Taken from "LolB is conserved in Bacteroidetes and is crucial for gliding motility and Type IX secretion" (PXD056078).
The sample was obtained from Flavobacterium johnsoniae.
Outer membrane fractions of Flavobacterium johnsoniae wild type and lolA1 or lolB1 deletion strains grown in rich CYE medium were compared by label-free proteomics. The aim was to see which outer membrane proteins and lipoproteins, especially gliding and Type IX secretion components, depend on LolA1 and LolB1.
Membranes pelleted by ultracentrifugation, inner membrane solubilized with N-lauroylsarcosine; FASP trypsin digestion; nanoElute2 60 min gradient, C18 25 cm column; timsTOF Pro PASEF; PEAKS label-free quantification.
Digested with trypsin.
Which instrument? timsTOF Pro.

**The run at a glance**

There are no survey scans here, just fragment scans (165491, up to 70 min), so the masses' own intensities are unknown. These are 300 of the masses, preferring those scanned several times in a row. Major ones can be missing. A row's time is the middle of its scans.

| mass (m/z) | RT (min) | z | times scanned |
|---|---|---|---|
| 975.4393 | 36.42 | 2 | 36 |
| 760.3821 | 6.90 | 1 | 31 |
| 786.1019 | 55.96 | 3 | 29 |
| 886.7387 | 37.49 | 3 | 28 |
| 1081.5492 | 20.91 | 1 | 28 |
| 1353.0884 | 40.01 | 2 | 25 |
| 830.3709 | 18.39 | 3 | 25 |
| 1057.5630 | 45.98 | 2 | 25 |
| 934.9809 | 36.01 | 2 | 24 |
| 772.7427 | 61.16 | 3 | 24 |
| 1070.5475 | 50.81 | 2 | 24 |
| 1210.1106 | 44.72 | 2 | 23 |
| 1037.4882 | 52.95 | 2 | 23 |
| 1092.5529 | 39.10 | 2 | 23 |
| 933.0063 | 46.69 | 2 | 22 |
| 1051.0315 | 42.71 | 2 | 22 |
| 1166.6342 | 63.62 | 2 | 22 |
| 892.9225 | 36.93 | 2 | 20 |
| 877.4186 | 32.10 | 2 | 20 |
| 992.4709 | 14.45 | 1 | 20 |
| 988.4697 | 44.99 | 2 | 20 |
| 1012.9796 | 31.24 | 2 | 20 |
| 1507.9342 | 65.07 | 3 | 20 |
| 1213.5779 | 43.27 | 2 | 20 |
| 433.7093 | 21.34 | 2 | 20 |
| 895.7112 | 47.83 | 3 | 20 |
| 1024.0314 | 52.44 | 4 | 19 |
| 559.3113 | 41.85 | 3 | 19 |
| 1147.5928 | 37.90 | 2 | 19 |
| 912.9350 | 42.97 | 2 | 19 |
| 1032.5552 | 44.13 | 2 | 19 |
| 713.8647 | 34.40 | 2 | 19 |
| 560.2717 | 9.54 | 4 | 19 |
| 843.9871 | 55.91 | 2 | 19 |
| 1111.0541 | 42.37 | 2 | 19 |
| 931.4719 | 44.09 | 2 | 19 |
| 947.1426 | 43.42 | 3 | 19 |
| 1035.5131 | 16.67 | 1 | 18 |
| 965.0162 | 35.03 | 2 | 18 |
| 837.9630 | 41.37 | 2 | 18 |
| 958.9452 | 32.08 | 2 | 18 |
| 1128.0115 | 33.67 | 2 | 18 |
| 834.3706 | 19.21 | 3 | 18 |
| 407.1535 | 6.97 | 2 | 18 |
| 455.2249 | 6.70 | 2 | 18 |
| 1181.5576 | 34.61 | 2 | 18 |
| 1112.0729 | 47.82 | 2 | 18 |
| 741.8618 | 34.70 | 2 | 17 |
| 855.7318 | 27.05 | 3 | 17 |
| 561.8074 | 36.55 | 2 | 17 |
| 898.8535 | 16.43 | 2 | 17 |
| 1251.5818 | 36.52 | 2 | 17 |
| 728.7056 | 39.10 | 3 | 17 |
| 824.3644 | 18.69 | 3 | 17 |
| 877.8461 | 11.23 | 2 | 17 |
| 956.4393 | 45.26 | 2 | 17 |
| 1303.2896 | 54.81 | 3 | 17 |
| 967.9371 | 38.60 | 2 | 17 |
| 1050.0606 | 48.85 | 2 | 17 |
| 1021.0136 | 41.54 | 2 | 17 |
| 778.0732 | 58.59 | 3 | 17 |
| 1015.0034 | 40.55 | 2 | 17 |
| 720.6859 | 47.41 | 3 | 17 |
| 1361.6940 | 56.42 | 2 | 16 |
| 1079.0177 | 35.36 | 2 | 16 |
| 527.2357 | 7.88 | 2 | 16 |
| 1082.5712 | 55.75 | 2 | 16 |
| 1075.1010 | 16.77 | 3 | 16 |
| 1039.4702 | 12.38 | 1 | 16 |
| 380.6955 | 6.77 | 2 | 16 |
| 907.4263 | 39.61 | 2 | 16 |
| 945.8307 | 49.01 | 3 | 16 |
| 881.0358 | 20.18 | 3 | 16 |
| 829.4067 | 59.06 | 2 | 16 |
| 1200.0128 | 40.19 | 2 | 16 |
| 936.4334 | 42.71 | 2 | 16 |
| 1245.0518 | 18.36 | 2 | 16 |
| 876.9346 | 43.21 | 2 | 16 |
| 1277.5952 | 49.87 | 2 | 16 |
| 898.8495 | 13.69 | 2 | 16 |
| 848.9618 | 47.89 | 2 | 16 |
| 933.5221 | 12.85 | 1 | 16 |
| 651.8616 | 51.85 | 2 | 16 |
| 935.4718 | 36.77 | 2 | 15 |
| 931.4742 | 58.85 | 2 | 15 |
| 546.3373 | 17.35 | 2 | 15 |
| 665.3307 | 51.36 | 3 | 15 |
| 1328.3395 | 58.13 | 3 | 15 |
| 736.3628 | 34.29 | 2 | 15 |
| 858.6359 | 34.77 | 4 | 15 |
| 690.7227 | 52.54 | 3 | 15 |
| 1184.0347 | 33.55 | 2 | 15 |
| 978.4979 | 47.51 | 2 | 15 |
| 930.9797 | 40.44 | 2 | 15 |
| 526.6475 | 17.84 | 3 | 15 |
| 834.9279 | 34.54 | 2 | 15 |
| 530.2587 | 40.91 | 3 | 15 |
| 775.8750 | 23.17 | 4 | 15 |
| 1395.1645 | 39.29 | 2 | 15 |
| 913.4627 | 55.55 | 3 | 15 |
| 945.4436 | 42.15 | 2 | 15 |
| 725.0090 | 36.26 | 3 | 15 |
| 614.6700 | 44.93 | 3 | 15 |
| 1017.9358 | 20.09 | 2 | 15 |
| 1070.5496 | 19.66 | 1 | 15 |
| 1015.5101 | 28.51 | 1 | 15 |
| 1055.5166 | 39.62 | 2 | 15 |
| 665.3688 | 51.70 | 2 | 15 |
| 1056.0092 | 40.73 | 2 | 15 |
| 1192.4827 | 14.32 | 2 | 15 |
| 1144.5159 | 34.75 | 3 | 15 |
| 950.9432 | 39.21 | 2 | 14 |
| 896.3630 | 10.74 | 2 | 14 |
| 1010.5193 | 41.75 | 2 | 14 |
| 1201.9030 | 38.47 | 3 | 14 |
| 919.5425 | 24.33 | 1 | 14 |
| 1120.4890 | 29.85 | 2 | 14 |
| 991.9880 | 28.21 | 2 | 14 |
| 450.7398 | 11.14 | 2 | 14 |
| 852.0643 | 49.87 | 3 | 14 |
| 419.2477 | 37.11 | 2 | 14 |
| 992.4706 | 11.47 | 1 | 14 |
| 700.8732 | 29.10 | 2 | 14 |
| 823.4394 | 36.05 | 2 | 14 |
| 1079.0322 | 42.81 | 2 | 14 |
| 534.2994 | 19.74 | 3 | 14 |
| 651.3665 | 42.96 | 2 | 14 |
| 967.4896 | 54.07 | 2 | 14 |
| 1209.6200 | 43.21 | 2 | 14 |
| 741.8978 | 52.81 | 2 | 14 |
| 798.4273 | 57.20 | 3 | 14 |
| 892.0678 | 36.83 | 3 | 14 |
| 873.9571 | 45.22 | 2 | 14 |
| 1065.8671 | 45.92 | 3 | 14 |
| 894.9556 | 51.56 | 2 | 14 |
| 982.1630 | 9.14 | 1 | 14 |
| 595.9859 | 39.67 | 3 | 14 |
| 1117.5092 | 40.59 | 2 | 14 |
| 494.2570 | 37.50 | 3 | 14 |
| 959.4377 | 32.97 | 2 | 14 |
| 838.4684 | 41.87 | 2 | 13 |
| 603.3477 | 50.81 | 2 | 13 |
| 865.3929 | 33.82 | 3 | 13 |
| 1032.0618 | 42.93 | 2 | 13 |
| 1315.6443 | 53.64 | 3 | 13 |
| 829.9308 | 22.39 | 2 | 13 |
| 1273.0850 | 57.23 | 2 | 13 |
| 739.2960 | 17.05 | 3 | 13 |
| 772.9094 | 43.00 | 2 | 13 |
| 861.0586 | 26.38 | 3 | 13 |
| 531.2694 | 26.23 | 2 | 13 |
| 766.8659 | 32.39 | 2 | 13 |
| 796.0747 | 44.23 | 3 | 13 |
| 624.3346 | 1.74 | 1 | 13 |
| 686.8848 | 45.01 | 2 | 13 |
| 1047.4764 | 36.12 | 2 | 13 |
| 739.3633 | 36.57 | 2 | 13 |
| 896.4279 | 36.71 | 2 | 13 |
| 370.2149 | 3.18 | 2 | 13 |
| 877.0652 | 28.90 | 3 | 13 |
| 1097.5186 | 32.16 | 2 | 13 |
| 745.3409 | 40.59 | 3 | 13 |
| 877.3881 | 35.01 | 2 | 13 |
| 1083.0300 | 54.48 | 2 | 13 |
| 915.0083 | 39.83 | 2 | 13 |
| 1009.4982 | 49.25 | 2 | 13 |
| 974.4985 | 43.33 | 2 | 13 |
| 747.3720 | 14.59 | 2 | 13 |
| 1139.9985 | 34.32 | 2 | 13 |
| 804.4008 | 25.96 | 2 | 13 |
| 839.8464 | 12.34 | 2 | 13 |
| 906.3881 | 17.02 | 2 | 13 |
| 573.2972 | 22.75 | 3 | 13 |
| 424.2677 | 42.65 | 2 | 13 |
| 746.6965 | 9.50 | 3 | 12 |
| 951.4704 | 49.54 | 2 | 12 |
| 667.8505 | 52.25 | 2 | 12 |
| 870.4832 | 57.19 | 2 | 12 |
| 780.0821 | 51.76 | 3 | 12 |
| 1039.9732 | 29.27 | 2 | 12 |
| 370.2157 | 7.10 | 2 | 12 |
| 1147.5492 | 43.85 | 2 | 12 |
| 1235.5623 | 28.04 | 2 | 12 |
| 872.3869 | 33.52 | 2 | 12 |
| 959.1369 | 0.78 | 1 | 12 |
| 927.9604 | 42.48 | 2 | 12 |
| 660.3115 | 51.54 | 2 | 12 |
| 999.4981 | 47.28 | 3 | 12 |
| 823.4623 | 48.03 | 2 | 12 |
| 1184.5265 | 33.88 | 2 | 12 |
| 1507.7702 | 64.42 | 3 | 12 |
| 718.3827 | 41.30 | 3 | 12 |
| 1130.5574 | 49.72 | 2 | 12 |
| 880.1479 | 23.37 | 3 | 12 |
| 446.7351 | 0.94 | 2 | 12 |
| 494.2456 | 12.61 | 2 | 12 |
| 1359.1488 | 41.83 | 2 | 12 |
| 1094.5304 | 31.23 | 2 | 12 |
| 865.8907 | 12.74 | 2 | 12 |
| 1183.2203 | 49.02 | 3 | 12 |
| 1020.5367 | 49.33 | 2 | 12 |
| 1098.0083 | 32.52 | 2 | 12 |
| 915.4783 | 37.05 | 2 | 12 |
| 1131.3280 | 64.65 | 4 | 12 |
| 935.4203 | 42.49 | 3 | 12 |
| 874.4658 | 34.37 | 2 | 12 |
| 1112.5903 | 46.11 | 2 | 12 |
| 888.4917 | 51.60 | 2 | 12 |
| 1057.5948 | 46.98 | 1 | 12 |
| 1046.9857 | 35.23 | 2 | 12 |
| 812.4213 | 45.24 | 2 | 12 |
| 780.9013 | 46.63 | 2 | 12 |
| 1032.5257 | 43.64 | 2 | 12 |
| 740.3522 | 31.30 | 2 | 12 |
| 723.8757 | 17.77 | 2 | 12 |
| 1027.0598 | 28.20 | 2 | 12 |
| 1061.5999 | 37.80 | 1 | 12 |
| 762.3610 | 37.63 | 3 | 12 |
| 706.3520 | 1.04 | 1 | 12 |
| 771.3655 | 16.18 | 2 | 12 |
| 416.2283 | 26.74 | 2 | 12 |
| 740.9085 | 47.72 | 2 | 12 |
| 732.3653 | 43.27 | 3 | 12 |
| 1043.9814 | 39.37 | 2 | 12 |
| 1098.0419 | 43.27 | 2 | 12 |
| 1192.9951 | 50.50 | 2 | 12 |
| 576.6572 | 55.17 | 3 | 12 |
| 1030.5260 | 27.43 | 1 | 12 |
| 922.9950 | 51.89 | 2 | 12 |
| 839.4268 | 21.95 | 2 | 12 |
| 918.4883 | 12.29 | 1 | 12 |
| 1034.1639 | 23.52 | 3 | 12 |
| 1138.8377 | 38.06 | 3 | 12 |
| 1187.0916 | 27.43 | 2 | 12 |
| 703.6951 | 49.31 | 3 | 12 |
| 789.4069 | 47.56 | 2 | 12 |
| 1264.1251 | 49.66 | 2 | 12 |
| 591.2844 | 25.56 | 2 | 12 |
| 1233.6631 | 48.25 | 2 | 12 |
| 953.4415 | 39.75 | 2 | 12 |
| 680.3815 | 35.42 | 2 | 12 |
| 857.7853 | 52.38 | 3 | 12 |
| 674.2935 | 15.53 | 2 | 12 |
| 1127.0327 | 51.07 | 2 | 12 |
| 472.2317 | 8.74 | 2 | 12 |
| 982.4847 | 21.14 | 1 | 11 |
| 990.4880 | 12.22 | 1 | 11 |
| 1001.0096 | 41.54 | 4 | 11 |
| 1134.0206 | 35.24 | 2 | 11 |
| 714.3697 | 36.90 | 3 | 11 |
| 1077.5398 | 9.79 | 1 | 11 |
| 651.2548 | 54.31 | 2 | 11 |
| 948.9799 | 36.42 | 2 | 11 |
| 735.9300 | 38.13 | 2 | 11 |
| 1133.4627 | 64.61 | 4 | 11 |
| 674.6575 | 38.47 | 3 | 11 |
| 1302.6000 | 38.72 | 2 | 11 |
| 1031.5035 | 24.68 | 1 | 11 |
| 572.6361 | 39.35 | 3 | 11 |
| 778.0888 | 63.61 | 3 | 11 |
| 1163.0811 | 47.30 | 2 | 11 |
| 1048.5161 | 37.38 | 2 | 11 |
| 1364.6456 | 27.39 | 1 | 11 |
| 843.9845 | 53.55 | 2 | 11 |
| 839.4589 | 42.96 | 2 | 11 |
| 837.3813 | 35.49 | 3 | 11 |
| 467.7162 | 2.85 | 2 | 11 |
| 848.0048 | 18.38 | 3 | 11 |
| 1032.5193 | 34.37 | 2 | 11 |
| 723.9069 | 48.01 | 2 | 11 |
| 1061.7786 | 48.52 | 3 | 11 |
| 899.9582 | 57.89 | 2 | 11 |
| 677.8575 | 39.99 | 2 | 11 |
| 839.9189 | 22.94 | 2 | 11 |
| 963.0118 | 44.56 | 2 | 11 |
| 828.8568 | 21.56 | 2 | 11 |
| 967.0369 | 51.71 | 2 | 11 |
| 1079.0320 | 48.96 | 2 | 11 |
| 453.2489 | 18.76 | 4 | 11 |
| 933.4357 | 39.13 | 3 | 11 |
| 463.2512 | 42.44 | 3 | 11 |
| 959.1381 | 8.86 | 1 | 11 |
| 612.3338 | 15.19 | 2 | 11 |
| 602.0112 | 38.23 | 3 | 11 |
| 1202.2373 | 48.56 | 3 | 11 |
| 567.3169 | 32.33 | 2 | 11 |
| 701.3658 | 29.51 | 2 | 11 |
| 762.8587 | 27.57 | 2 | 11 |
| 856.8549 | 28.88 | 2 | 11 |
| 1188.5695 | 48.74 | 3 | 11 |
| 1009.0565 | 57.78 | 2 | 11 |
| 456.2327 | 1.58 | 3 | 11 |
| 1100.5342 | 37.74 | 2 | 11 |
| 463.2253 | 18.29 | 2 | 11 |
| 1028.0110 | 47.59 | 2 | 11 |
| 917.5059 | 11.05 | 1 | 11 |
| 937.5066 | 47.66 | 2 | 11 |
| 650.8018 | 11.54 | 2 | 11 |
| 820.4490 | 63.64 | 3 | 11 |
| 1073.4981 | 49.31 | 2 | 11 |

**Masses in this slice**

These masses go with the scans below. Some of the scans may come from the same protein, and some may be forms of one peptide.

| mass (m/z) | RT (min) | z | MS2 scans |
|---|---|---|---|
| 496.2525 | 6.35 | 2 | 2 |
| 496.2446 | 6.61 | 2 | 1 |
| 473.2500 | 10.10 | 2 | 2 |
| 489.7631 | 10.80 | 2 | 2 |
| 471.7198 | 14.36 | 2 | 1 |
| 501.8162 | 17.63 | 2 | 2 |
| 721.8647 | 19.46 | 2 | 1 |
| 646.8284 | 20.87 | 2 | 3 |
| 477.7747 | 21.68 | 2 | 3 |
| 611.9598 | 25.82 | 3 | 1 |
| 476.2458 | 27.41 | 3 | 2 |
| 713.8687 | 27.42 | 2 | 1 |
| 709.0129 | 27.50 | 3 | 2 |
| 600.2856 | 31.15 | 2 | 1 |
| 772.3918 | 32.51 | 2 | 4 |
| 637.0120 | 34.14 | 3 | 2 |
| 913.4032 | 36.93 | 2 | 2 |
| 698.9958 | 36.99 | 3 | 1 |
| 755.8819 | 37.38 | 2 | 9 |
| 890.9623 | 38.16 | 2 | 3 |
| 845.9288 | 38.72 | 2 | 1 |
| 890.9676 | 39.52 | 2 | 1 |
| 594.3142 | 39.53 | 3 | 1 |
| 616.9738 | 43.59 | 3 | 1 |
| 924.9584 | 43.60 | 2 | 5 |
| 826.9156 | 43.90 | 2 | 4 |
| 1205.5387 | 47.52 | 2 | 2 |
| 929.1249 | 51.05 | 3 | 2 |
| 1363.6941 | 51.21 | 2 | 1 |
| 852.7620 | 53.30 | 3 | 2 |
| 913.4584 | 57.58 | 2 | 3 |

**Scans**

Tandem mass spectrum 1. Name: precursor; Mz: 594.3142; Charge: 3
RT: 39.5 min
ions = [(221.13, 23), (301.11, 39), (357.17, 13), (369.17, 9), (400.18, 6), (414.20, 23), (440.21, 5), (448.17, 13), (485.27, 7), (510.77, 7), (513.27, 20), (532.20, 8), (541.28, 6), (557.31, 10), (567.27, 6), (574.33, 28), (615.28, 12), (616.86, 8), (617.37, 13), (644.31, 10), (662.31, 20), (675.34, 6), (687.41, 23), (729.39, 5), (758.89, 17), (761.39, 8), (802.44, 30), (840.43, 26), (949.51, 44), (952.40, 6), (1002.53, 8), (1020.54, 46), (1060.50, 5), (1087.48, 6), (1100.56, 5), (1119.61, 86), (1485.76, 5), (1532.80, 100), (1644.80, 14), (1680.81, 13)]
Candidates: {"TFGNEIVAFDLNANKK": "99%"}
Ions assigned: 574.33: y5; 687.41: y6; 802.44: y7; 949.51: y8; 1020.54: y9; 510.77: y9²⁺; 1119.61: y10; 616.86: y11²⁺; 1532.80: y14; 840.43: y15²⁺; 662.31: b6; 761.39: b7; 557.31: y5-NH3; 1002.53: y9-H2O; 729.39: y13-H2O²⁺; 532.20: b5-NH3; 644.31: b6-H2O; 221.13: a2; 301.11: GNE internal; 414.20: GNEI internal

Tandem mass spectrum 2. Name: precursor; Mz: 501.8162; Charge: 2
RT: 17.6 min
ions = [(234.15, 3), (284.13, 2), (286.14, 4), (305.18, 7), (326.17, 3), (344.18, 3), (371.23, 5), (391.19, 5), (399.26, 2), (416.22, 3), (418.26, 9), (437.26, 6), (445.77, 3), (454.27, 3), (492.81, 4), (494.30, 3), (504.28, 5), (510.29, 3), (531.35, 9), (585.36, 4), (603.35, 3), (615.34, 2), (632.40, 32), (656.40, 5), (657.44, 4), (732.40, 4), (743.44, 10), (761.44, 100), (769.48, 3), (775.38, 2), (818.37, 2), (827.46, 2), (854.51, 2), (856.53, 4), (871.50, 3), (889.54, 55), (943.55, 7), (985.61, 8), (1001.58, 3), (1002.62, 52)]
Candidates: {"LKETIIASK": "99%"}
Ions assigned: 234.15: y2; 305.18: y3; 418.26: y4; 531.35: y5; 632.40: y6; 761.44: y7; 889.54: y8; 371.23: b3; 585.36: b5; 769.48: b7; 856.53: b8; 743.44: y7-H2O; 454.27: b4-H2O; 492.81: precursor-H2O²⁺; 1002.62: precursor; 326.17: ETI-H2O internal; 344.18: ETI internal; 399.26: TIIA internal

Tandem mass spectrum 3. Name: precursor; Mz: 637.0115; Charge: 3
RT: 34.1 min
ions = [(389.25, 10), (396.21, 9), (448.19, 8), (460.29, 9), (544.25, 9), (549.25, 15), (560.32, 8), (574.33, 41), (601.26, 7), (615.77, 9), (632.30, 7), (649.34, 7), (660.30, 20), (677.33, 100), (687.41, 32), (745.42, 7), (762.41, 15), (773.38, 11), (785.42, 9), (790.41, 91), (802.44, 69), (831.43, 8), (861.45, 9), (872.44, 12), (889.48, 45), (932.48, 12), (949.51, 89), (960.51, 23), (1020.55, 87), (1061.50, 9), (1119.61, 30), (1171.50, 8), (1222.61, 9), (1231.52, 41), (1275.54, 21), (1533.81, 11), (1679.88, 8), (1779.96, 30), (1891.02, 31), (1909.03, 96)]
Against scan 1, the neutral mass is about 128.09 Da heavier. The peaks in common include scan 1's y5, y6, y7, y8, y9 and y10. Moved by the same mass: scan 1's b6 to 790.41 (b7 here), b7 to 889.48 (b8 here).
Candidates: {"KTFGNEIVAFDLNANKK": "99%"}
Ions assigned: 389.25: y3; 460.29: y4; 574.33: y5; 687.41: y6; 802.44: y7; 949.51: y8; 1020.55: y9; 1119.61: y10; 560.32: y10²⁺; 1679.88: y15; 677.33: b6; 790.41: b7; 889.48: b8; 960.51: b9; 1222.61: b11; 785.42: y7-NH3; 932.48: y8-NH3; 831.43: y15-H2O²⁺; 660.30: b6-NH3; 773.38: b7-NH3; 872.44: b8-NH3; 762.41: a7; 1909.03: precursor; 448.19: FGNE internal

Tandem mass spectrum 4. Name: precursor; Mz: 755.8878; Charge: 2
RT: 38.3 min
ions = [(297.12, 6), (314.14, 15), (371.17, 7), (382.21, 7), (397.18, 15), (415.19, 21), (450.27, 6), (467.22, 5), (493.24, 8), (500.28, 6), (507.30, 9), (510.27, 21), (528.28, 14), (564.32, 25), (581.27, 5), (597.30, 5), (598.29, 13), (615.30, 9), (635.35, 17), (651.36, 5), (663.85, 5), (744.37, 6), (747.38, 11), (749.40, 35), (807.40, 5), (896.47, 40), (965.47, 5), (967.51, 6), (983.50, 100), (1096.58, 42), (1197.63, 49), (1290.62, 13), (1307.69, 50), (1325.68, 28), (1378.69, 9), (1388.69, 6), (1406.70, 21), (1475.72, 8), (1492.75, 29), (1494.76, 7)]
Candidates: {"NAQTLSFNAGGFGVK": "99%"}
Ions assigned: 450.27: y4; 507.30: y5; 564.32: y6; 635.35: y7; 749.40: y8; 896.47: y9; 983.50: y10; 1096.58: y11; 1197.63: y12; 1325.68: y13; 314.14: b3; 415.19: b4; 528.28: b5; 297.12: b3-NH3; 397.18: b4-H2O; 510.27: b5-H2O; 597.30: b6-H2O; 598.29: b6-NH3; 744.37: b7-H2O; 500.28: a5; 747.38: precursor-NH3²⁺

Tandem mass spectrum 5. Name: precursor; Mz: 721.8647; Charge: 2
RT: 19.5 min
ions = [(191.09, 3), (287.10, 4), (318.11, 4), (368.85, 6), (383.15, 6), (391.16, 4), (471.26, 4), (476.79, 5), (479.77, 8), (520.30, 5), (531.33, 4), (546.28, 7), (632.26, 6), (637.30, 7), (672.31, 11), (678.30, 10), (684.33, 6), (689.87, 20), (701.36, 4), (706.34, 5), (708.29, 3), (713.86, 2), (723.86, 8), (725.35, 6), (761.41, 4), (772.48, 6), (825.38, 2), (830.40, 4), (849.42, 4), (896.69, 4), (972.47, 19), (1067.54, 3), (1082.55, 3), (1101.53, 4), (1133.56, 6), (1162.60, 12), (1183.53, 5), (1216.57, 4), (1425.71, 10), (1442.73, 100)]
Candidates: {"VKNEFTESM(+15.99)TLK": "90%"}
Ions assigned: 972.47: y8; 1101.53: y9; 471.26: b4; 1183.53: b10; 706.34: y6-H2O; 701.36: b6-H2O; 830.40: b7-H2O; 689.87: precursor-CH4SO²⁺; 1442.73: precursor

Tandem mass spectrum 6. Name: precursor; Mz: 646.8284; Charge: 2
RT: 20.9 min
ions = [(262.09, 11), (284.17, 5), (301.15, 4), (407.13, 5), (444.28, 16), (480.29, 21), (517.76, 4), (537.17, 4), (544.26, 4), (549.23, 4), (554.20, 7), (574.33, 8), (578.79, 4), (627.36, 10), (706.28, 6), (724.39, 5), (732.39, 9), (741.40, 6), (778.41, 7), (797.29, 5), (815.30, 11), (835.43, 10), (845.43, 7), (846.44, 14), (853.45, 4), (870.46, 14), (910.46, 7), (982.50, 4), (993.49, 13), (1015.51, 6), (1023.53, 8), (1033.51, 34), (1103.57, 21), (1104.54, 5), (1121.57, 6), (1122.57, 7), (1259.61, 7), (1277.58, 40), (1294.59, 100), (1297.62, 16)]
Candidates: {"TAQFNSAEPISK": "90%"}
Ions assigned: 444.28: y4; 845.43: y8; 301.15: b3; 544.26: b5-H2O

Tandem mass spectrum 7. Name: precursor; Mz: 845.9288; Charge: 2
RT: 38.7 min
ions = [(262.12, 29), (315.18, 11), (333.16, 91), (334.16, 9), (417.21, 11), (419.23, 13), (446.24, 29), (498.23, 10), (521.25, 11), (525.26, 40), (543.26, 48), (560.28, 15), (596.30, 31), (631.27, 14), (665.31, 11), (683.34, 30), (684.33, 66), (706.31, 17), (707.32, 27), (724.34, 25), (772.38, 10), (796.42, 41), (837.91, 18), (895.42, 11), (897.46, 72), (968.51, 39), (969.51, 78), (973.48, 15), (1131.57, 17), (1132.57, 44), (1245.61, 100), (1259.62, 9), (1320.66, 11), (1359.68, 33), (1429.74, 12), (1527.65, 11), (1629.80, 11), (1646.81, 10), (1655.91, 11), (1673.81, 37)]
Candidates: {"FNAINYATISAYGGTK": "99%"}
Ions assigned: 525.26: y5; 596.30: y6; 683.34: y7; 796.42: y8; 897.46: y9; 968.51: y10; 1131.57: y11; 1245.61: y12; 1429.74: y14; 772.38: y15²⁺; 262.12: b2; 333.16: b3; 446.24: b4; 560.28: b5; 895.42: b8; 543.26: b5-NH3; 706.31: b6-NH3

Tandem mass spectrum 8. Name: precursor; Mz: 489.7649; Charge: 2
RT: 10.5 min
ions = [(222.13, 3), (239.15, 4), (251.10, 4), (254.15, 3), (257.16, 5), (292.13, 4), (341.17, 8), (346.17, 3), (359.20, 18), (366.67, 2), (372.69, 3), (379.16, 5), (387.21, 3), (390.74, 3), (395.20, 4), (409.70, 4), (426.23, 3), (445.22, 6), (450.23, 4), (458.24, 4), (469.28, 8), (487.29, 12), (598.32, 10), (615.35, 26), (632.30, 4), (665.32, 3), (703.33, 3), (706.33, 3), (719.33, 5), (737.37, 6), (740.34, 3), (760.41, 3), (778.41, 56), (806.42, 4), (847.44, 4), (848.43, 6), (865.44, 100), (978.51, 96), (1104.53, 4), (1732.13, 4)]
Candidates: {"ISYQKPDK": "99%"}
Ions assigned: 359.20: y3; 487.29: y4; 615.35: y5; 778.41: y6; 865.44: y7; 469.28: y4-H2O; 598.32: y5-NH3; 760.41: y6-H2O; 847.44: y7-H2O; 848.43: y7-NH3; 346.17: b3-H2O; 251.10: SY internal; 257.16: QK internal; 379.16: SYQ internal

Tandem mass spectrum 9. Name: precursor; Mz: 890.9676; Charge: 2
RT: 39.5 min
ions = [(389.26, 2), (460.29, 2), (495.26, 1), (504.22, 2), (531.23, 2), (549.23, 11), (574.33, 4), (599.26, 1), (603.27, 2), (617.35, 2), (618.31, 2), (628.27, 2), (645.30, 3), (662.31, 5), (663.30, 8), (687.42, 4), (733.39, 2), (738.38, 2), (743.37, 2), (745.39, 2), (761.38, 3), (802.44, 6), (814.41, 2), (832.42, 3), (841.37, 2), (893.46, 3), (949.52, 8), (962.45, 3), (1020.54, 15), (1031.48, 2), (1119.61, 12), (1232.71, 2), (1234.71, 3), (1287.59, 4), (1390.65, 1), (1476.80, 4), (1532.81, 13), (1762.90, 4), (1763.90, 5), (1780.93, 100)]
Same neutral mass as scan 1, in a different charge state and at about the same time. Shared peaks include scan 1's b7, y5, y6, y7, y8, y9, y10 and y14.
Candidates: {"TFGNEIVAFDLNANKK": "99%"}
Ions assigned: 389.26: y3; 460.29: y4; 574.33: y5; 687.42: y6; 802.44: y7; 949.52: y8; 1020.54: y9; 1119.61: y10; 1232.71: y11; 738.38: y13²⁺; 1532.81: y14; 549.23: b5; 662.31: b6; 761.38: b7; 832.42: b8; 531.23: b5-H2O; 645.30: b6-NH3; 743.37: b7-H2O; 814.41: b8-H2O; 962.45: b9-NH3; 1780.93: precursor

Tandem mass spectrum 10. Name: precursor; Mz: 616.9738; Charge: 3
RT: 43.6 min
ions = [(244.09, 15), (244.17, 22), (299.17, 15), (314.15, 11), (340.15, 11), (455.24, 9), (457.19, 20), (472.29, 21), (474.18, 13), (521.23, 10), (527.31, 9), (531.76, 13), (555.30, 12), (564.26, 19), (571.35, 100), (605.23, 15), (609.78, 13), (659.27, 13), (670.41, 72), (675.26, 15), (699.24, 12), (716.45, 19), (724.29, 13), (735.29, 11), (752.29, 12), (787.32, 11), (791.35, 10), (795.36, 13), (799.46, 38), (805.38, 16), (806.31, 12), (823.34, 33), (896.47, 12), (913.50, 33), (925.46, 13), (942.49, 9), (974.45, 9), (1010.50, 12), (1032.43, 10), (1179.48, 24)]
Candidates: {"MQEESFALNEVVIDPK": "99%"}
Ions assigned: 244.17: y2; 571.35: y5; 670.41: y6; 799.46: y7; 913.50: y8; 605.23: b5; 752.29: b6; 823.34: b7; 1179.48: b10; 455.24: y4-NH3; 896.47: y8-NH3; 806.31: b7-NH3; 1032.43: b9-H2O; 724.29: a6; 244.09: NE internal; 474.18: QEES internal

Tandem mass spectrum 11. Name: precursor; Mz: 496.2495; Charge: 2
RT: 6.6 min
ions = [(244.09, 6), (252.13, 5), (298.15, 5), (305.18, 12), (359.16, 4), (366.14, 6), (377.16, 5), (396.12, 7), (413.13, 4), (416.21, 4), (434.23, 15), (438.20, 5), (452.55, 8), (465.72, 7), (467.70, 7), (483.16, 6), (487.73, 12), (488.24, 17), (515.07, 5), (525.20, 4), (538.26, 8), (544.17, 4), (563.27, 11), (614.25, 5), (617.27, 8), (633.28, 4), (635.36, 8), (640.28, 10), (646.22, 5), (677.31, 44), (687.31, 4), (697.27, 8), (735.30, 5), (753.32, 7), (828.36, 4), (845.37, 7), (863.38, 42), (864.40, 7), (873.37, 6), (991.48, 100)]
Candidates: {"KWNEETGK": "99%"}
Ions assigned: 305.18: y3; 434.23: y4; 563.27: y5; 677.31: y6; 863.38: y7; 687.31: b5; 845.37: b7; 416.21: y4-H2O; 298.15: b2-NH3; 828.36: b7-NH3; 487.73: precursor-NH3²⁺; 991.48: precursor

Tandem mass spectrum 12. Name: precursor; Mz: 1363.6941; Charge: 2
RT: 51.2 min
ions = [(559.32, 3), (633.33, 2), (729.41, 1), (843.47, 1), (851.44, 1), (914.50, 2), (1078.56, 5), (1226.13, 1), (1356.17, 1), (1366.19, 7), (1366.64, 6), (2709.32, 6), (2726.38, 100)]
Candidates: {"LYNLEFAQVNYTQDIANGINLNAK": "90%"}
Ions assigned: 559.32: y5; 729.41: y7; 843.47: y8; 914.50: y9; 633.33: b5; 851.44: b7; 1078.56: b9; 2726.38: precursor

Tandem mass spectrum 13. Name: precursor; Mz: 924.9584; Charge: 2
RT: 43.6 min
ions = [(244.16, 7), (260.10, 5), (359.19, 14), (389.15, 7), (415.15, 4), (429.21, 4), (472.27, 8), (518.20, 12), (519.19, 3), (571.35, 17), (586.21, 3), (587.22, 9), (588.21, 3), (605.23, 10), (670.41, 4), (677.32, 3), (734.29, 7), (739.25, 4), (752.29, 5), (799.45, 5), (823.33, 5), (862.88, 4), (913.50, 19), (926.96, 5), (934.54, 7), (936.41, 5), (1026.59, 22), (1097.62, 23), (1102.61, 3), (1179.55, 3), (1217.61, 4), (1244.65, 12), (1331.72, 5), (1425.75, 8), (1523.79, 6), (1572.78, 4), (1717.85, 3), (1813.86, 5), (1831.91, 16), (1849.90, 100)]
Same neutral mass as scan 10, at another charge and at about the same time. The peaks in common include that scan's b5, b6, b7, y2, y5, y6, y7 and y8.
Candidates: {"MQEESFALNEVVIDPK": "99%"}
Ions assigned: 244.16: y2; 359.19: y3; 472.27: y4; 571.35: y5; 670.41: y6; 799.45: y7; 913.50: y8; 1026.59: y9; 1097.62: y10; 1331.72: y12; 1717.85: y15; 260.10: b2; 389.15: b3; 518.20: b4; 605.23: b5; 752.29: b6; 823.33: b7; 936.41: b8; 1572.78: y14-NH3; 587.22: b5-H2O; 588.21: b5-NH3; 734.29: b6-H2O

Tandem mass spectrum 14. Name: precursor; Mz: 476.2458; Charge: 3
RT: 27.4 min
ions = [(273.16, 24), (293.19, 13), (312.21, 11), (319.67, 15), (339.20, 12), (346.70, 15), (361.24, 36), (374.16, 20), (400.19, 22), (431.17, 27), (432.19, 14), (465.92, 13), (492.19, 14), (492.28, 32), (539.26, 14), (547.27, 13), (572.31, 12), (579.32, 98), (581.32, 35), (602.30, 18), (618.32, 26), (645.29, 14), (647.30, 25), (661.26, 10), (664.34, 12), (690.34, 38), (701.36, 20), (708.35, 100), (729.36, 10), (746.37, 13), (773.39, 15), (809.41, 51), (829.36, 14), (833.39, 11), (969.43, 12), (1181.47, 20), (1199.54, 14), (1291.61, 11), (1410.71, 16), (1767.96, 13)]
Candidates: {"VKNEFTESMTLK": "99%"}
Ions assigned: 361.24: y3; 492.28: y4; 579.32: y5; 708.35: y6; 809.41: y7; 1199.54: y10; 664.34: y11²⁺; 618.32: b5; 690.34: y6-H2O; 701.36: b6-H2O

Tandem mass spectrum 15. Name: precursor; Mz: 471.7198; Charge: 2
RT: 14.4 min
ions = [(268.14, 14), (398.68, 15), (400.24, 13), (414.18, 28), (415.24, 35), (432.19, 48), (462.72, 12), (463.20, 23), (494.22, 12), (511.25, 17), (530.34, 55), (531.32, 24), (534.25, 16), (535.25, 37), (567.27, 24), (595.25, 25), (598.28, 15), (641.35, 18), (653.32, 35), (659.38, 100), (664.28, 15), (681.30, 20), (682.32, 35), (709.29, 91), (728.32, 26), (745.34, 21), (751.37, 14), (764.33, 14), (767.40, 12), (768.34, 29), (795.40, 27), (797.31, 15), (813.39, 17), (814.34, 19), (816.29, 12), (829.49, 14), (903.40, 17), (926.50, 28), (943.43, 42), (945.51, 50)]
Candidates: {"QS(-18.01)FSYNSK": "90%"}
Ions assigned: 511.25: y4; 598.28: y5; 745.34: y6; 432.19: b4; 595.25: b5; 709.29: b6; 494.22: y4-NH3; 728.32: y6-NH3; 398.68: y7-H2O²⁺; 414.18: b4-H2O; 462.72: precursor-H2O²⁺

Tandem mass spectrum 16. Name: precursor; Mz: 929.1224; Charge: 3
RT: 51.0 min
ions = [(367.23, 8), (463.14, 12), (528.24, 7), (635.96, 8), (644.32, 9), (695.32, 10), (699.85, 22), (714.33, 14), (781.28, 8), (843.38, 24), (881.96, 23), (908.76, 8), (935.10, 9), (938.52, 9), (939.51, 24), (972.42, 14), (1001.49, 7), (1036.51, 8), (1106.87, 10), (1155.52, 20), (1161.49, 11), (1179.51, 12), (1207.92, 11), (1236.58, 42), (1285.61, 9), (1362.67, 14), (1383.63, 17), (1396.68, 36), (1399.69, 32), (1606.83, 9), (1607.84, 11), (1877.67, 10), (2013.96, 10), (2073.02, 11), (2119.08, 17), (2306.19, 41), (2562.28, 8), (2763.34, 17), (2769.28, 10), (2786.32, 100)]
Candidates: {"DDSYWNEIRPIPLTLEESTDYTK": "90%"}
Ions assigned: 714.33: y6; 843.38: y7; 972.42: y8; 1396.68: y12; 1606.83: y14; 881.96: y15²⁺; 938.52: y16²⁺; 2119.08: y18; 781.28: b6; 1179.51: b9; 695.32: b11²⁺; 1036.51: b17²⁺; 463.14: b4-H2O; 1161.49: b9-H2O; 1607.84: y14+i

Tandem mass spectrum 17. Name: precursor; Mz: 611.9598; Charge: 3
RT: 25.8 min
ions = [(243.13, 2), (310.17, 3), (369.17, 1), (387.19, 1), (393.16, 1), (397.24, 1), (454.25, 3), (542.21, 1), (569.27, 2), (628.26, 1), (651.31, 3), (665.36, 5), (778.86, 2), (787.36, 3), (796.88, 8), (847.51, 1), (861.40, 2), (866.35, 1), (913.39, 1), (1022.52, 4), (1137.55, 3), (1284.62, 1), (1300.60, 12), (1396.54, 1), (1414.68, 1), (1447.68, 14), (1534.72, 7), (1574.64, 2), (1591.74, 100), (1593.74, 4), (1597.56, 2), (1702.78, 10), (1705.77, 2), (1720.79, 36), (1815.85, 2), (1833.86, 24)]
Candidates: {"LEGSFYDDNKNQIYK": "99%"}
Ions assigned: 310.17: y2; 665.36: y5; 397.24: y6²⁺; 454.25: y7²⁺; 1022.52: y8; 1137.55: y9; 569.27: y9²⁺; 1300.60: y10; 1447.68: y11; 1534.72: y12; 1591.74: y13; 1720.79: y14; 387.19: b4; 787.36: y13-H2O²⁺; 1702.78: y14-H2O; 369.17: b4-H2O; 1833.86: precursor

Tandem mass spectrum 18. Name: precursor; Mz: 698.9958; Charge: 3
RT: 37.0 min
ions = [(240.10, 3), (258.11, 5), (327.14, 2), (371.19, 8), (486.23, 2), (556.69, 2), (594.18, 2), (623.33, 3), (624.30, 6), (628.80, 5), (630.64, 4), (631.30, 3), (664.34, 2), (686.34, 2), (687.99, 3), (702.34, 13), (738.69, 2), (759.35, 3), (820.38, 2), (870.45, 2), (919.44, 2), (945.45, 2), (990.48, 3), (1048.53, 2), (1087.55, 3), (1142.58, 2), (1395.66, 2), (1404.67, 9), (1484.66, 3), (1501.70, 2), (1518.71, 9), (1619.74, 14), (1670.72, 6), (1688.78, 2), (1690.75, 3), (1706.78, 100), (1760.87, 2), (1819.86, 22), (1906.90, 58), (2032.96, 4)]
Candidates: {"STSISTDFNYGFSDERLR": "90%"}
Ions assigned: 1142.58: y9; 628.80: y10²⁺; 702.34: y11²⁺; 1518.71: y12; 1619.74: y13; 1706.78: y14; 1819.86: y15; 1906.90: y16; 1688.78: y14-H2O; 945.45: y16-NH3²⁺; 258.11: b3-H2O; 371.19: b4-H2O

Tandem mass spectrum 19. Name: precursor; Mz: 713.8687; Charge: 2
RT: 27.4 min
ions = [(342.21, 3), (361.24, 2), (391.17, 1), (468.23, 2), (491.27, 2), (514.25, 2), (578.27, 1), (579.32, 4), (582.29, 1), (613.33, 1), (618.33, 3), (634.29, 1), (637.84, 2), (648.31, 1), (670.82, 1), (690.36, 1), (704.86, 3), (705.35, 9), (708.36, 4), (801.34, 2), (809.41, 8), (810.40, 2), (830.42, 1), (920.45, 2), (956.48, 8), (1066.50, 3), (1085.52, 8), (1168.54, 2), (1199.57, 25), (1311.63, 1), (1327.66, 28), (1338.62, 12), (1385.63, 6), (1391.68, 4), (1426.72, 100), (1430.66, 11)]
Same neutral mass as scan 14, in a different charge state and at about the same time. Recurring here: that scan's b5, y3, y5, y6 and y7.
Candidates: {"VKNEFTESMTLK": "99%"}
Ions assigned: 361.24: y3; 579.32: y5; 708.36: y6; 809.41: y7; 956.48: y8; 1085.52: y9; 1199.57: y10; 1327.66: y11; 342.21: b3; 618.33: b5; 468.23: b8²⁺; 1066.50: b9; 690.36: y6-H2O; 830.42: b7-H2O; 704.86: precursor-H2O²⁺; 705.35: precursor-NH3²⁺; 1426.72: precursor; 391.17: NEF internal

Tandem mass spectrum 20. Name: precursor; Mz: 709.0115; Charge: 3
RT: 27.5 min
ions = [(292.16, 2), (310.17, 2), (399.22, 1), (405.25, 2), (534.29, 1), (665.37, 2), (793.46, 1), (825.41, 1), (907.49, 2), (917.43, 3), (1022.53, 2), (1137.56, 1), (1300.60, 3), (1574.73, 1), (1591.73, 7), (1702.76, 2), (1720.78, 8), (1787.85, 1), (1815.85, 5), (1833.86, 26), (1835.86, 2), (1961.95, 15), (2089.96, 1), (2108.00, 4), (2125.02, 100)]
Compared with scan 17, the neutral mass is about 291.16 Da heavier. Shared peaks include scan 17's y2, y5, y8, y9, y10, y13 and y14.
Candidates: {"YKLEGSFYDDNKNQIYK": "99%"}
Ions assigned: 310.17: y2; 665.37: y5; 793.46: y6; 907.49: y7; 1022.53: y8; 1137.56: y9; 1300.60: y10; 1591.73: y13; 1720.78: y14; 1833.86: y15; 917.43: y15²⁺; 1961.95: y16; 292.16: b2; 405.25: b3; 534.29: b4; 825.41: b7; 1574.73: b13; 1702.76: b14; 1815.85: b15; 1787.85: a15; 2125.02: precursor

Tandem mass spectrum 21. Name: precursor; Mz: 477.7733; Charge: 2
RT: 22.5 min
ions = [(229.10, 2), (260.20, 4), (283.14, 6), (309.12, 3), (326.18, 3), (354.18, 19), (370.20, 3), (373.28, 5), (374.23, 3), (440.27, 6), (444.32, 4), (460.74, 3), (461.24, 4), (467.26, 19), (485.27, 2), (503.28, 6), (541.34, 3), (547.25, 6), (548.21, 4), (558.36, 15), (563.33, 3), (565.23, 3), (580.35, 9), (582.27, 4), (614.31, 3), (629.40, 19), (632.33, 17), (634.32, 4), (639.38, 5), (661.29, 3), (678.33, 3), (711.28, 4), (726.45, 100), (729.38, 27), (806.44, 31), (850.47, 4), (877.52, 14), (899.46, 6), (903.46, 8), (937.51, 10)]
Candidates: {"NNPANAIIK": "99%"}
Ions assigned: 260.20: y2; 373.28: y3; 444.32: y4; 558.36: y5; 629.40: y6; 726.45: y7; 229.10: b2; 582.27: b6; 541.34: y5-NH3; 309.12: b3-NH3; 565.23: b6-NH3; 678.33: b7-NH3; 283.14: NPA internal; 354.18: PANA internal; 467.26: PANAI internal; 580.35: PANAII internal

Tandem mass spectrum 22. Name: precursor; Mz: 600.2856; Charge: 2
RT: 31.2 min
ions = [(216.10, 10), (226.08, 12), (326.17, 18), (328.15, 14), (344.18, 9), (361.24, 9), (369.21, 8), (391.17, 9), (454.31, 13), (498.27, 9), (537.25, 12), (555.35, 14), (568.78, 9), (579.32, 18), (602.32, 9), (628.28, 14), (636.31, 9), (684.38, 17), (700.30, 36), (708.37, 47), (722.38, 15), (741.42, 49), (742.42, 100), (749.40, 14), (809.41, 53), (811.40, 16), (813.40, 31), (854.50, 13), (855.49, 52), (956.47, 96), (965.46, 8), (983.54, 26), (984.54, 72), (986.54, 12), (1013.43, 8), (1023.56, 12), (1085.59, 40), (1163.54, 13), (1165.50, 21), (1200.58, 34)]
Against scan 14, the neutral mass is about 227.16 Da lighter. Recurring here: scan 14's y3, y5 and y7. Shifted by that mass: that scan's b5 to 391.17 (b3 here).
Candidates: {"NEFTESMTLK": "90%"}
Ions assigned: 361.24: y3; 579.32: y5; 809.41: y7; 956.47: y8; 391.17: b3; 226.08: b2-H2O; 216.10: a2
Likely also present: LTELGETPIPK, 2+, precursor 599.34. Ions: 344.18: b3; 555.35: y5; 741.42: y7; 854.50: y8; 983.54: y9

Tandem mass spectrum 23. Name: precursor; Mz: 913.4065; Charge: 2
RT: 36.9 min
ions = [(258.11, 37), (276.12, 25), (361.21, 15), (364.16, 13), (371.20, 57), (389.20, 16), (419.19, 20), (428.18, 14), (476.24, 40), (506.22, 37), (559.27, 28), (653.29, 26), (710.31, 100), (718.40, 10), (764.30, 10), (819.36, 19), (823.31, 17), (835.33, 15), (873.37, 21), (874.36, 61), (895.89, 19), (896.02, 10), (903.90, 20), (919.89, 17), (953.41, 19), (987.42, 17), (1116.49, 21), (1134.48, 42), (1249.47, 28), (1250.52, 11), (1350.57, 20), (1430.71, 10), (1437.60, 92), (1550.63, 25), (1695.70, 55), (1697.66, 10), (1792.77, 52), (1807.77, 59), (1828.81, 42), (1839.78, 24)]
Candidates: {"STSISTDFNYGFSDER": "90%"}
Ions assigned: 419.19: y3; 506.22: y4; 653.29: y5; 710.31: y6; 873.37: y7; 987.42: y8; 1134.48: y9; 1350.57: y11; 1437.60: y12; 819.36: y14²⁺; 276.12: b3; 389.20: b4; 476.24: b5; 953.41: b9; 1116.49: b10; 258.11: b3-H2O; 371.20: b4-H2O; 559.27: b6-H2O

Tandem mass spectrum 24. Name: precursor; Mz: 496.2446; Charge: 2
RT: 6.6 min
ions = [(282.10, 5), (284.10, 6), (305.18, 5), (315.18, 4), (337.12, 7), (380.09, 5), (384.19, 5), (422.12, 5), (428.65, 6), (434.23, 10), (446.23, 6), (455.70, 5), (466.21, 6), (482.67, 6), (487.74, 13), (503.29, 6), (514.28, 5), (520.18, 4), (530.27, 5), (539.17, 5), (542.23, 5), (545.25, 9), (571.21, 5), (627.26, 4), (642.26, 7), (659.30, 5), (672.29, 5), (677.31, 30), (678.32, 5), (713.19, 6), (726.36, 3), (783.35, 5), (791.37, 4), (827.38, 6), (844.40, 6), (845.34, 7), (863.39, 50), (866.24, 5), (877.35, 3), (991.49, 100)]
Same precursor as scan 11 and at about the same time. Recurring here: that scan's y3, y4, y6 and y7.
Candidates: {"KWNEETGK": "98%"}
Ions assigned: 305.18: y3; 434.23: y4; 677.31: y6; 863.39: y7; 315.18: b2; 545.25: y5-H2O; 659.30: y6-H2O

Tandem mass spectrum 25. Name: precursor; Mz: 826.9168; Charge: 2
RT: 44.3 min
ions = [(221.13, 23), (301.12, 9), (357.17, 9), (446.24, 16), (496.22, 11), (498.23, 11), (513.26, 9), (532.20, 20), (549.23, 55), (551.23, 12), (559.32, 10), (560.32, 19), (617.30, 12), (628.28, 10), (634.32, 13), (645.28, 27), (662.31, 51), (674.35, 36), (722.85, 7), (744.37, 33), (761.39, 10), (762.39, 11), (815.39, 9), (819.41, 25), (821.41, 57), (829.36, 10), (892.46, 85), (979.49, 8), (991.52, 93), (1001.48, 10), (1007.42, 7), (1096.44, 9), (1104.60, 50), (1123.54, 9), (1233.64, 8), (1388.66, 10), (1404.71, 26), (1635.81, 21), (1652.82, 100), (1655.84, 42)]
Relative to scan 9, this peptide measures about 128.10 Da lighter. The peaks in common include that scan's b5, b6 and b7. Moved by the same mass: scan 9's y5 to 446.24 (y4 here), y6 to 559.32 (y5 here), y7 to 674.35 (y6 here), y8 to 821.41 (y7 here), y9 to 892.46 (y8 here).
Candidates: {"TFGNEIVAFDLNANK": "99%"}
Ions assigned: 446.24: y4; 559.32: y5; 674.35: y6; 821.41: y7; 892.46: y8; 991.52: y9; 1104.60: y10; 1233.64: y11; 1404.71: y13; 549.23: b5; 662.31: b6; 761.39: b7; 979.49: b9; 532.20: b5-NH3; 645.28: b6-NH3; 744.37: b7-NH3; 815.39: b8-NH3; 221.13: a2; 634.32: a6

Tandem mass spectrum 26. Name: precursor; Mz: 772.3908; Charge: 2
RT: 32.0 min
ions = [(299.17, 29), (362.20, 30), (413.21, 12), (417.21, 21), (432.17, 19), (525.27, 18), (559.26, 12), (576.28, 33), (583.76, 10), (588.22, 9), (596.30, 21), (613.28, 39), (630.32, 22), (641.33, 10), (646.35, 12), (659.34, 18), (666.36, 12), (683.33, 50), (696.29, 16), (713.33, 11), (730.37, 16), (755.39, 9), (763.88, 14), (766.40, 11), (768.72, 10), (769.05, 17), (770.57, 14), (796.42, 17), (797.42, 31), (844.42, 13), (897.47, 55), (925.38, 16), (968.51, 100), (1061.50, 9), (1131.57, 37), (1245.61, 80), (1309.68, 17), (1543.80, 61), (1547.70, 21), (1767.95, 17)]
Against scan 7, the neutral mass is about 147.08 Da lighter. Shared peaks include that scan's y5, y6, y7, y8, y9, y10, y11 and y12. Shifted by that mass: scan 7's b4 to 299.17 (b3 here), b5 to 413.21 (b4 here).
Candidates: {"NAINYATISAYGGTK": "99%"}
Ions assigned: 362.20: y4; 525.27: y5; 596.30: y6; 683.33: y7; 796.42: y8; 897.47: y9; 968.51: y10; 1131.57: y11; 1245.61: y12; 299.17: b3; 413.21: b4; 576.28: b5; 559.26: b5-NH3; 844.42: b8-NH3; 763.88: precursor-NH3²⁺

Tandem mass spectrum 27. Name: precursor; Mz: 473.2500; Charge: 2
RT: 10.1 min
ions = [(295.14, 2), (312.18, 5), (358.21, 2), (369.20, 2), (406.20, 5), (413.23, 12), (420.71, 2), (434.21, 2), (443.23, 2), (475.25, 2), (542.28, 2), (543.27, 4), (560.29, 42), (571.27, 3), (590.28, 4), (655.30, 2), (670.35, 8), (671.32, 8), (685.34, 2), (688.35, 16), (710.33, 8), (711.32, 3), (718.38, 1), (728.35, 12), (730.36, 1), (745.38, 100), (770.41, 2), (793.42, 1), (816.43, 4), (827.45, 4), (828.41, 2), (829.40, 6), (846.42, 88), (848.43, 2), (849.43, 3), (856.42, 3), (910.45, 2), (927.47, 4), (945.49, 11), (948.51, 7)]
Candidates: {"VTGQFTHR": "99%"}
Ions assigned: 312.18: y2; 413.23: y3; 560.29: y4; 688.35: y5; 745.38: y6; 846.42: y7; 542.28: y4-H2O; 543.27: y4-NH3; 671.32: y5-NH3; 728.35: y6-NH3; 828.41: y7-H2O; 829.40: y7-NH3; 945.49: precursor

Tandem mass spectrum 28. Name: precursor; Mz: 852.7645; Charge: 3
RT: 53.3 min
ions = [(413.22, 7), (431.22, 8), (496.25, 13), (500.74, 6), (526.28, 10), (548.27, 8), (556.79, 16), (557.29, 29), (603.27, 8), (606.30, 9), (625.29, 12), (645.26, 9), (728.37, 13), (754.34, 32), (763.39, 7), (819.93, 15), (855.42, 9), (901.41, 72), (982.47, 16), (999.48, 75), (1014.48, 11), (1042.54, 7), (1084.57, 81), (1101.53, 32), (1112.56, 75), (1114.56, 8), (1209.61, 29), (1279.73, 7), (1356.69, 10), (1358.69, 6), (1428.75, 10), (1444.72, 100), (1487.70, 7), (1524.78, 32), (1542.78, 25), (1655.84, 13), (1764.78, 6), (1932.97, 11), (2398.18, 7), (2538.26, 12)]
Candidates: {"GTVTDEKGNPLPFVSIFEEGTYR": "98%"}
Ions assigned: 496.25: y4; 625.29: y5; 754.34: y6; 901.41: y7; 1014.48: y8; 1101.53: y9; 1444.72: y12; 2398.18: y21; 603.27: b6; 999.48: b10; 1112.56: b11; 556.79: b11²⁺; 1209.61: b12; 1356.69: b13; 728.37: b14²⁺; 1542.78: b15; 1655.84: b16; 548.27: b11-NH3²⁺; 1524.78: b15-H2O; 763.39: b15-NH3²⁺; 819.93: b16-NH3²⁺

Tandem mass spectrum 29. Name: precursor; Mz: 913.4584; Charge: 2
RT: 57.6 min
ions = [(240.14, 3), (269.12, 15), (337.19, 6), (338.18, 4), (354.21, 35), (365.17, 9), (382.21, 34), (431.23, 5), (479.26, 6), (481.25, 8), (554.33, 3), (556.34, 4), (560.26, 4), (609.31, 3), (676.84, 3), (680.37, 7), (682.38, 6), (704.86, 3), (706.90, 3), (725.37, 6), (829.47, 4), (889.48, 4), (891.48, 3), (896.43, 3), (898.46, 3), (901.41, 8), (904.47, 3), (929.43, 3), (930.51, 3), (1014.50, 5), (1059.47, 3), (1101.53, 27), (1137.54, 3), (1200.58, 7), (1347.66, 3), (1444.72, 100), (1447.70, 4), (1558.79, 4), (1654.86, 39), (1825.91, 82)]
Against scan 28, this peptide measures about 730.37 Da lighter. The peaks in common include that scan's y7, y8, y9 and y12.
Candidates: {"GNPLPFVSIFEEGTYR": "99%"}
Ions assigned: 338.18: y2; 901.41: y7; 1014.50: y8; 1101.53: y9; 1200.58: y10; 1347.66: y11; 1444.72: y12; 1654.86: y14; 269.12: b3; 382.21: b4; 479.26: b5; 365.17: b4-NH3; 609.31: b6-NH3; 354.21: a4; 904.47: precursor-H2O²⁺; 1825.91: precursor; 431.23: PFVS internal; 554.33: PLPFV internal

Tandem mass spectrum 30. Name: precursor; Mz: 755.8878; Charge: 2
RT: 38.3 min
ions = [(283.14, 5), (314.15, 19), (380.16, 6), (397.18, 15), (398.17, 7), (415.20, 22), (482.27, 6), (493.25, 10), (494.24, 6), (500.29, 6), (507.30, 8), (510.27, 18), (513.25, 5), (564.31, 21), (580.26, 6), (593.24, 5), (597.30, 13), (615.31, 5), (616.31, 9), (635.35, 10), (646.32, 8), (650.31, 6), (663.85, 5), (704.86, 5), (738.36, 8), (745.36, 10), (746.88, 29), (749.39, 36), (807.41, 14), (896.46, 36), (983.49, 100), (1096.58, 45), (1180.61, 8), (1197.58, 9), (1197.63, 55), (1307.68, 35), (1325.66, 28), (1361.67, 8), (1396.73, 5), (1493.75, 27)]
Same precursor as scan 4 and at about the same time. Recurring here: that scan's y6, y7, y8, y9, y10, y11, y12 and y13.
Candidates: {"NAQTLSFNAGGFGVK": "99%"}
Ions assigned: 507.30: y5; 564.31: y6; 635.35: y7; 749.39: y8; 896.46: y9; 983.49: y10; 1096.58: y11; 1197.63: y12; 1325.66: y13; 1396.73: y14; 314.15: b3; 415.20: b4; 615.31: b6; 1180.61: y12-NH3; 1307.68: y13-H2O; 397.18: b4-H2O; 398.17: b4-NH3; 510.27: b5-H2O; 597.30: b6-H2O; 745.36: b7-NH3; 746.88: precursor-H2O²⁺

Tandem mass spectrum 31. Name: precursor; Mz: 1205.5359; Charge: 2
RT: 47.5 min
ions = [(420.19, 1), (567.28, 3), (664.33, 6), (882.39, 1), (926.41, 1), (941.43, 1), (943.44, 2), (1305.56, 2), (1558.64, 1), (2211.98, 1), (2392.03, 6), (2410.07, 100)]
Candidates: {"FSGQFNYVYSNYEFPDSFAK": "60%", "anything else": "40%"}
Ions assigned: 567.28: y5; 664.33: y6; 420.19: b4; 943.44: b8; 926.41: b8-NH3; 2410.07: precursor

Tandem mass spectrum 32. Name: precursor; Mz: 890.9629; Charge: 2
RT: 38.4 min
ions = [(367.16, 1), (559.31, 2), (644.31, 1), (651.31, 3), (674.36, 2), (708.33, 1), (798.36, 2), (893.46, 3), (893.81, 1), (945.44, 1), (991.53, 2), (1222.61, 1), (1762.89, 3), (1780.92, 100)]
Against scan 25, this peptide measures about 128.09 Da heavier. The peaks in common include scan 25's y5, y6 and y9.
Candidates: {"KTFGNEIVAFDLNANK": "60%", "anything else": "40%"}
Ions assigned: 559.31: y5; 674.36: y6; 991.53: y9; 1222.61: b11; 1780.92: precursor

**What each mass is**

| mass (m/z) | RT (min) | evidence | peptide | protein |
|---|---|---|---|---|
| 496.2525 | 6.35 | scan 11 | KWNEETGK | Carboxypeptidase-like regulatory domain-containing protein (A5FNP6) |
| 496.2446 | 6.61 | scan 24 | KWNEETGK | Carboxypeptidase-like regulatory domain-containing protein (A5FNP6) |
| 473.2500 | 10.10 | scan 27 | VTGQFTHR | Carboxypeptidase-like regulatory domain-containing protein (A5FNP6) |
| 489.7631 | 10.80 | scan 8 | ISYQKPDK | Carboxypeptidase-like regulatory domain-containing protein (A5FNP6) |
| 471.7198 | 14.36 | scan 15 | QS(-18.01)FSYNSK | Carboxypeptidase-like regulatory domain-containing protein (A5FNP6) |
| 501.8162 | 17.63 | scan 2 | LKETIIASK | Carboxypeptidase-like regulatory domain-containing protein (A5FNP6) |
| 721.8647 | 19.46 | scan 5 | VKNEFTESM(+15.99)TLK | Carboxypeptidase-like regulatory domain-containing protein (A5FNP6) |
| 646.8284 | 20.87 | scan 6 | TAQFNSAEPISK | Carboxypeptidase-like regulatory domain-containing protein (A5FNP6) |
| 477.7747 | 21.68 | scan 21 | NNPANAIIK | Carboxypeptidase-like regulatory domain-containing protein (A5FNP6) |
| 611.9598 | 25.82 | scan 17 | LEGSFYDDNKNQIYK | Carboxypeptidase-like regulatory domain-containing protein (A5FNP6) |
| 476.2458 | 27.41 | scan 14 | VKNEFTESMTLK | Carboxypeptidase-like regulatory domain-containing protein (A5FNP6) |
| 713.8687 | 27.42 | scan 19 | VKNEFTESMTLK | Carboxypeptidase-like regulatory domain-containing protein (A5FNP6) |
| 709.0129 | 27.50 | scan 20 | YKLEGSFYDDNKNQIYK | Carboxypeptidase-like regulatory domain-containing protein (A5FNP6) |
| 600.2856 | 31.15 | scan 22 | NEFTESMTLK | Carboxypeptidase-like regulatory domain-containing protein (A5FNP6) |
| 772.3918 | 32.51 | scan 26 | NAINYATISAYGGTK | Carboxypeptidase-like regulatory domain-containing protein (A5FNP6) |
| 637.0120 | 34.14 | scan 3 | KTFGNEIVAFDLNANKK | Carboxypeptidase-like regulatory domain-containing protein (A5FNP6) |
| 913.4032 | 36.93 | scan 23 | STSISTDFNYGFSDER | Carboxypeptidase-like regulatory domain-containing protein (A5FNP6) |
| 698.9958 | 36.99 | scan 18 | STSISTDFNYGFSDERLR | Carboxypeptidase-like regulatory domain-containing protein (A5FNP6) |
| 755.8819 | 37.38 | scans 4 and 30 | NAQTLSFNAGGFGVK | Carboxypeptidase-like regulatory domain-containing protein (A5FNP6) |
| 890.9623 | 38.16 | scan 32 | KTFGNEIVAFDLNANK (uncertain) | Carboxypeptidase-like regulatory domain-containing protein (A5FNP6), if the peptide is right |
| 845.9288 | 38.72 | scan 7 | FNAINYATISAYGGTK | Carboxypeptidase-like regulatory domain-containing protein (A5FNP6) |
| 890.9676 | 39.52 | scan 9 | TFGNEIVAFDLNANKK | Carboxypeptidase-like regulatory domain-containing protein (A5FNP6) |
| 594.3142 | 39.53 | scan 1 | TFGNEIVAFDLNANKK | Carboxypeptidase-like regulatory domain-containing protein (A5FNP6) |
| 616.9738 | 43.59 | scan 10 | MQEESFALNEVVIDPK | Carboxypeptidase-like regulatory domain-containing protein (A5FNP6) |
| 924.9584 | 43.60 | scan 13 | MQEESFALNEVVIDPK | Carboxypeptidase-like regulatory domain-containing protein (A5FNP6) |
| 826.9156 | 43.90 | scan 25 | TFGNEIVAFDLNANK | Carboxypeptidase-like regulatory domain-containing protein (A5FNP6) |
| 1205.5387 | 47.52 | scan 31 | FSGQFNYVYSNYEFPDSFAK (uncertain) | Carboxypeptidase-like regulatory domain-containing protein (A5FNP6), if the peptide is right |
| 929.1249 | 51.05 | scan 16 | DDSYWNEIRPIPLTLEESTDYTK | Carboxypeptidase-like regulatory domain-containing protein (A5FNP6) |
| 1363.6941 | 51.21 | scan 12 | LYNLEFAQVNYTQDIANGINLNAK | Carboxypeptidase-like regulatory domain-containing protein (A5FNP6) |
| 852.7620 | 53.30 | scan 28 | GTVTDEKGNPLPFVSIFEEGTYR | Carboxypeptidase-like regulatory domain-containing protein (A5FNP6) |
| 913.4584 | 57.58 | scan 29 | GNPLPFVSIFEEGTYR | Carboxypeptidase-like regulatory domain-containing protein (A5FNP6) |

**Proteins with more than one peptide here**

- Scans 1, 2, 3, 4, 5, 6, 7, 8, 9, 10, 11, 12, 13, 14, 15, 16, 17, 18, 19, 20, 21, 22, 23, 24, 25, 26, 27, 28, 29 and 30: 24 peptides of Carboxypeptidase-like regulatory domain-containing protein (Fjoh_0129, A5FNP6). These scans cover residues 22-44, 93-117, 184-200, 245-261, 299-318, 325-339, 360-399, 472-533 and 550-573 of its 829 residues. Scans 31 and 32 may belong here too.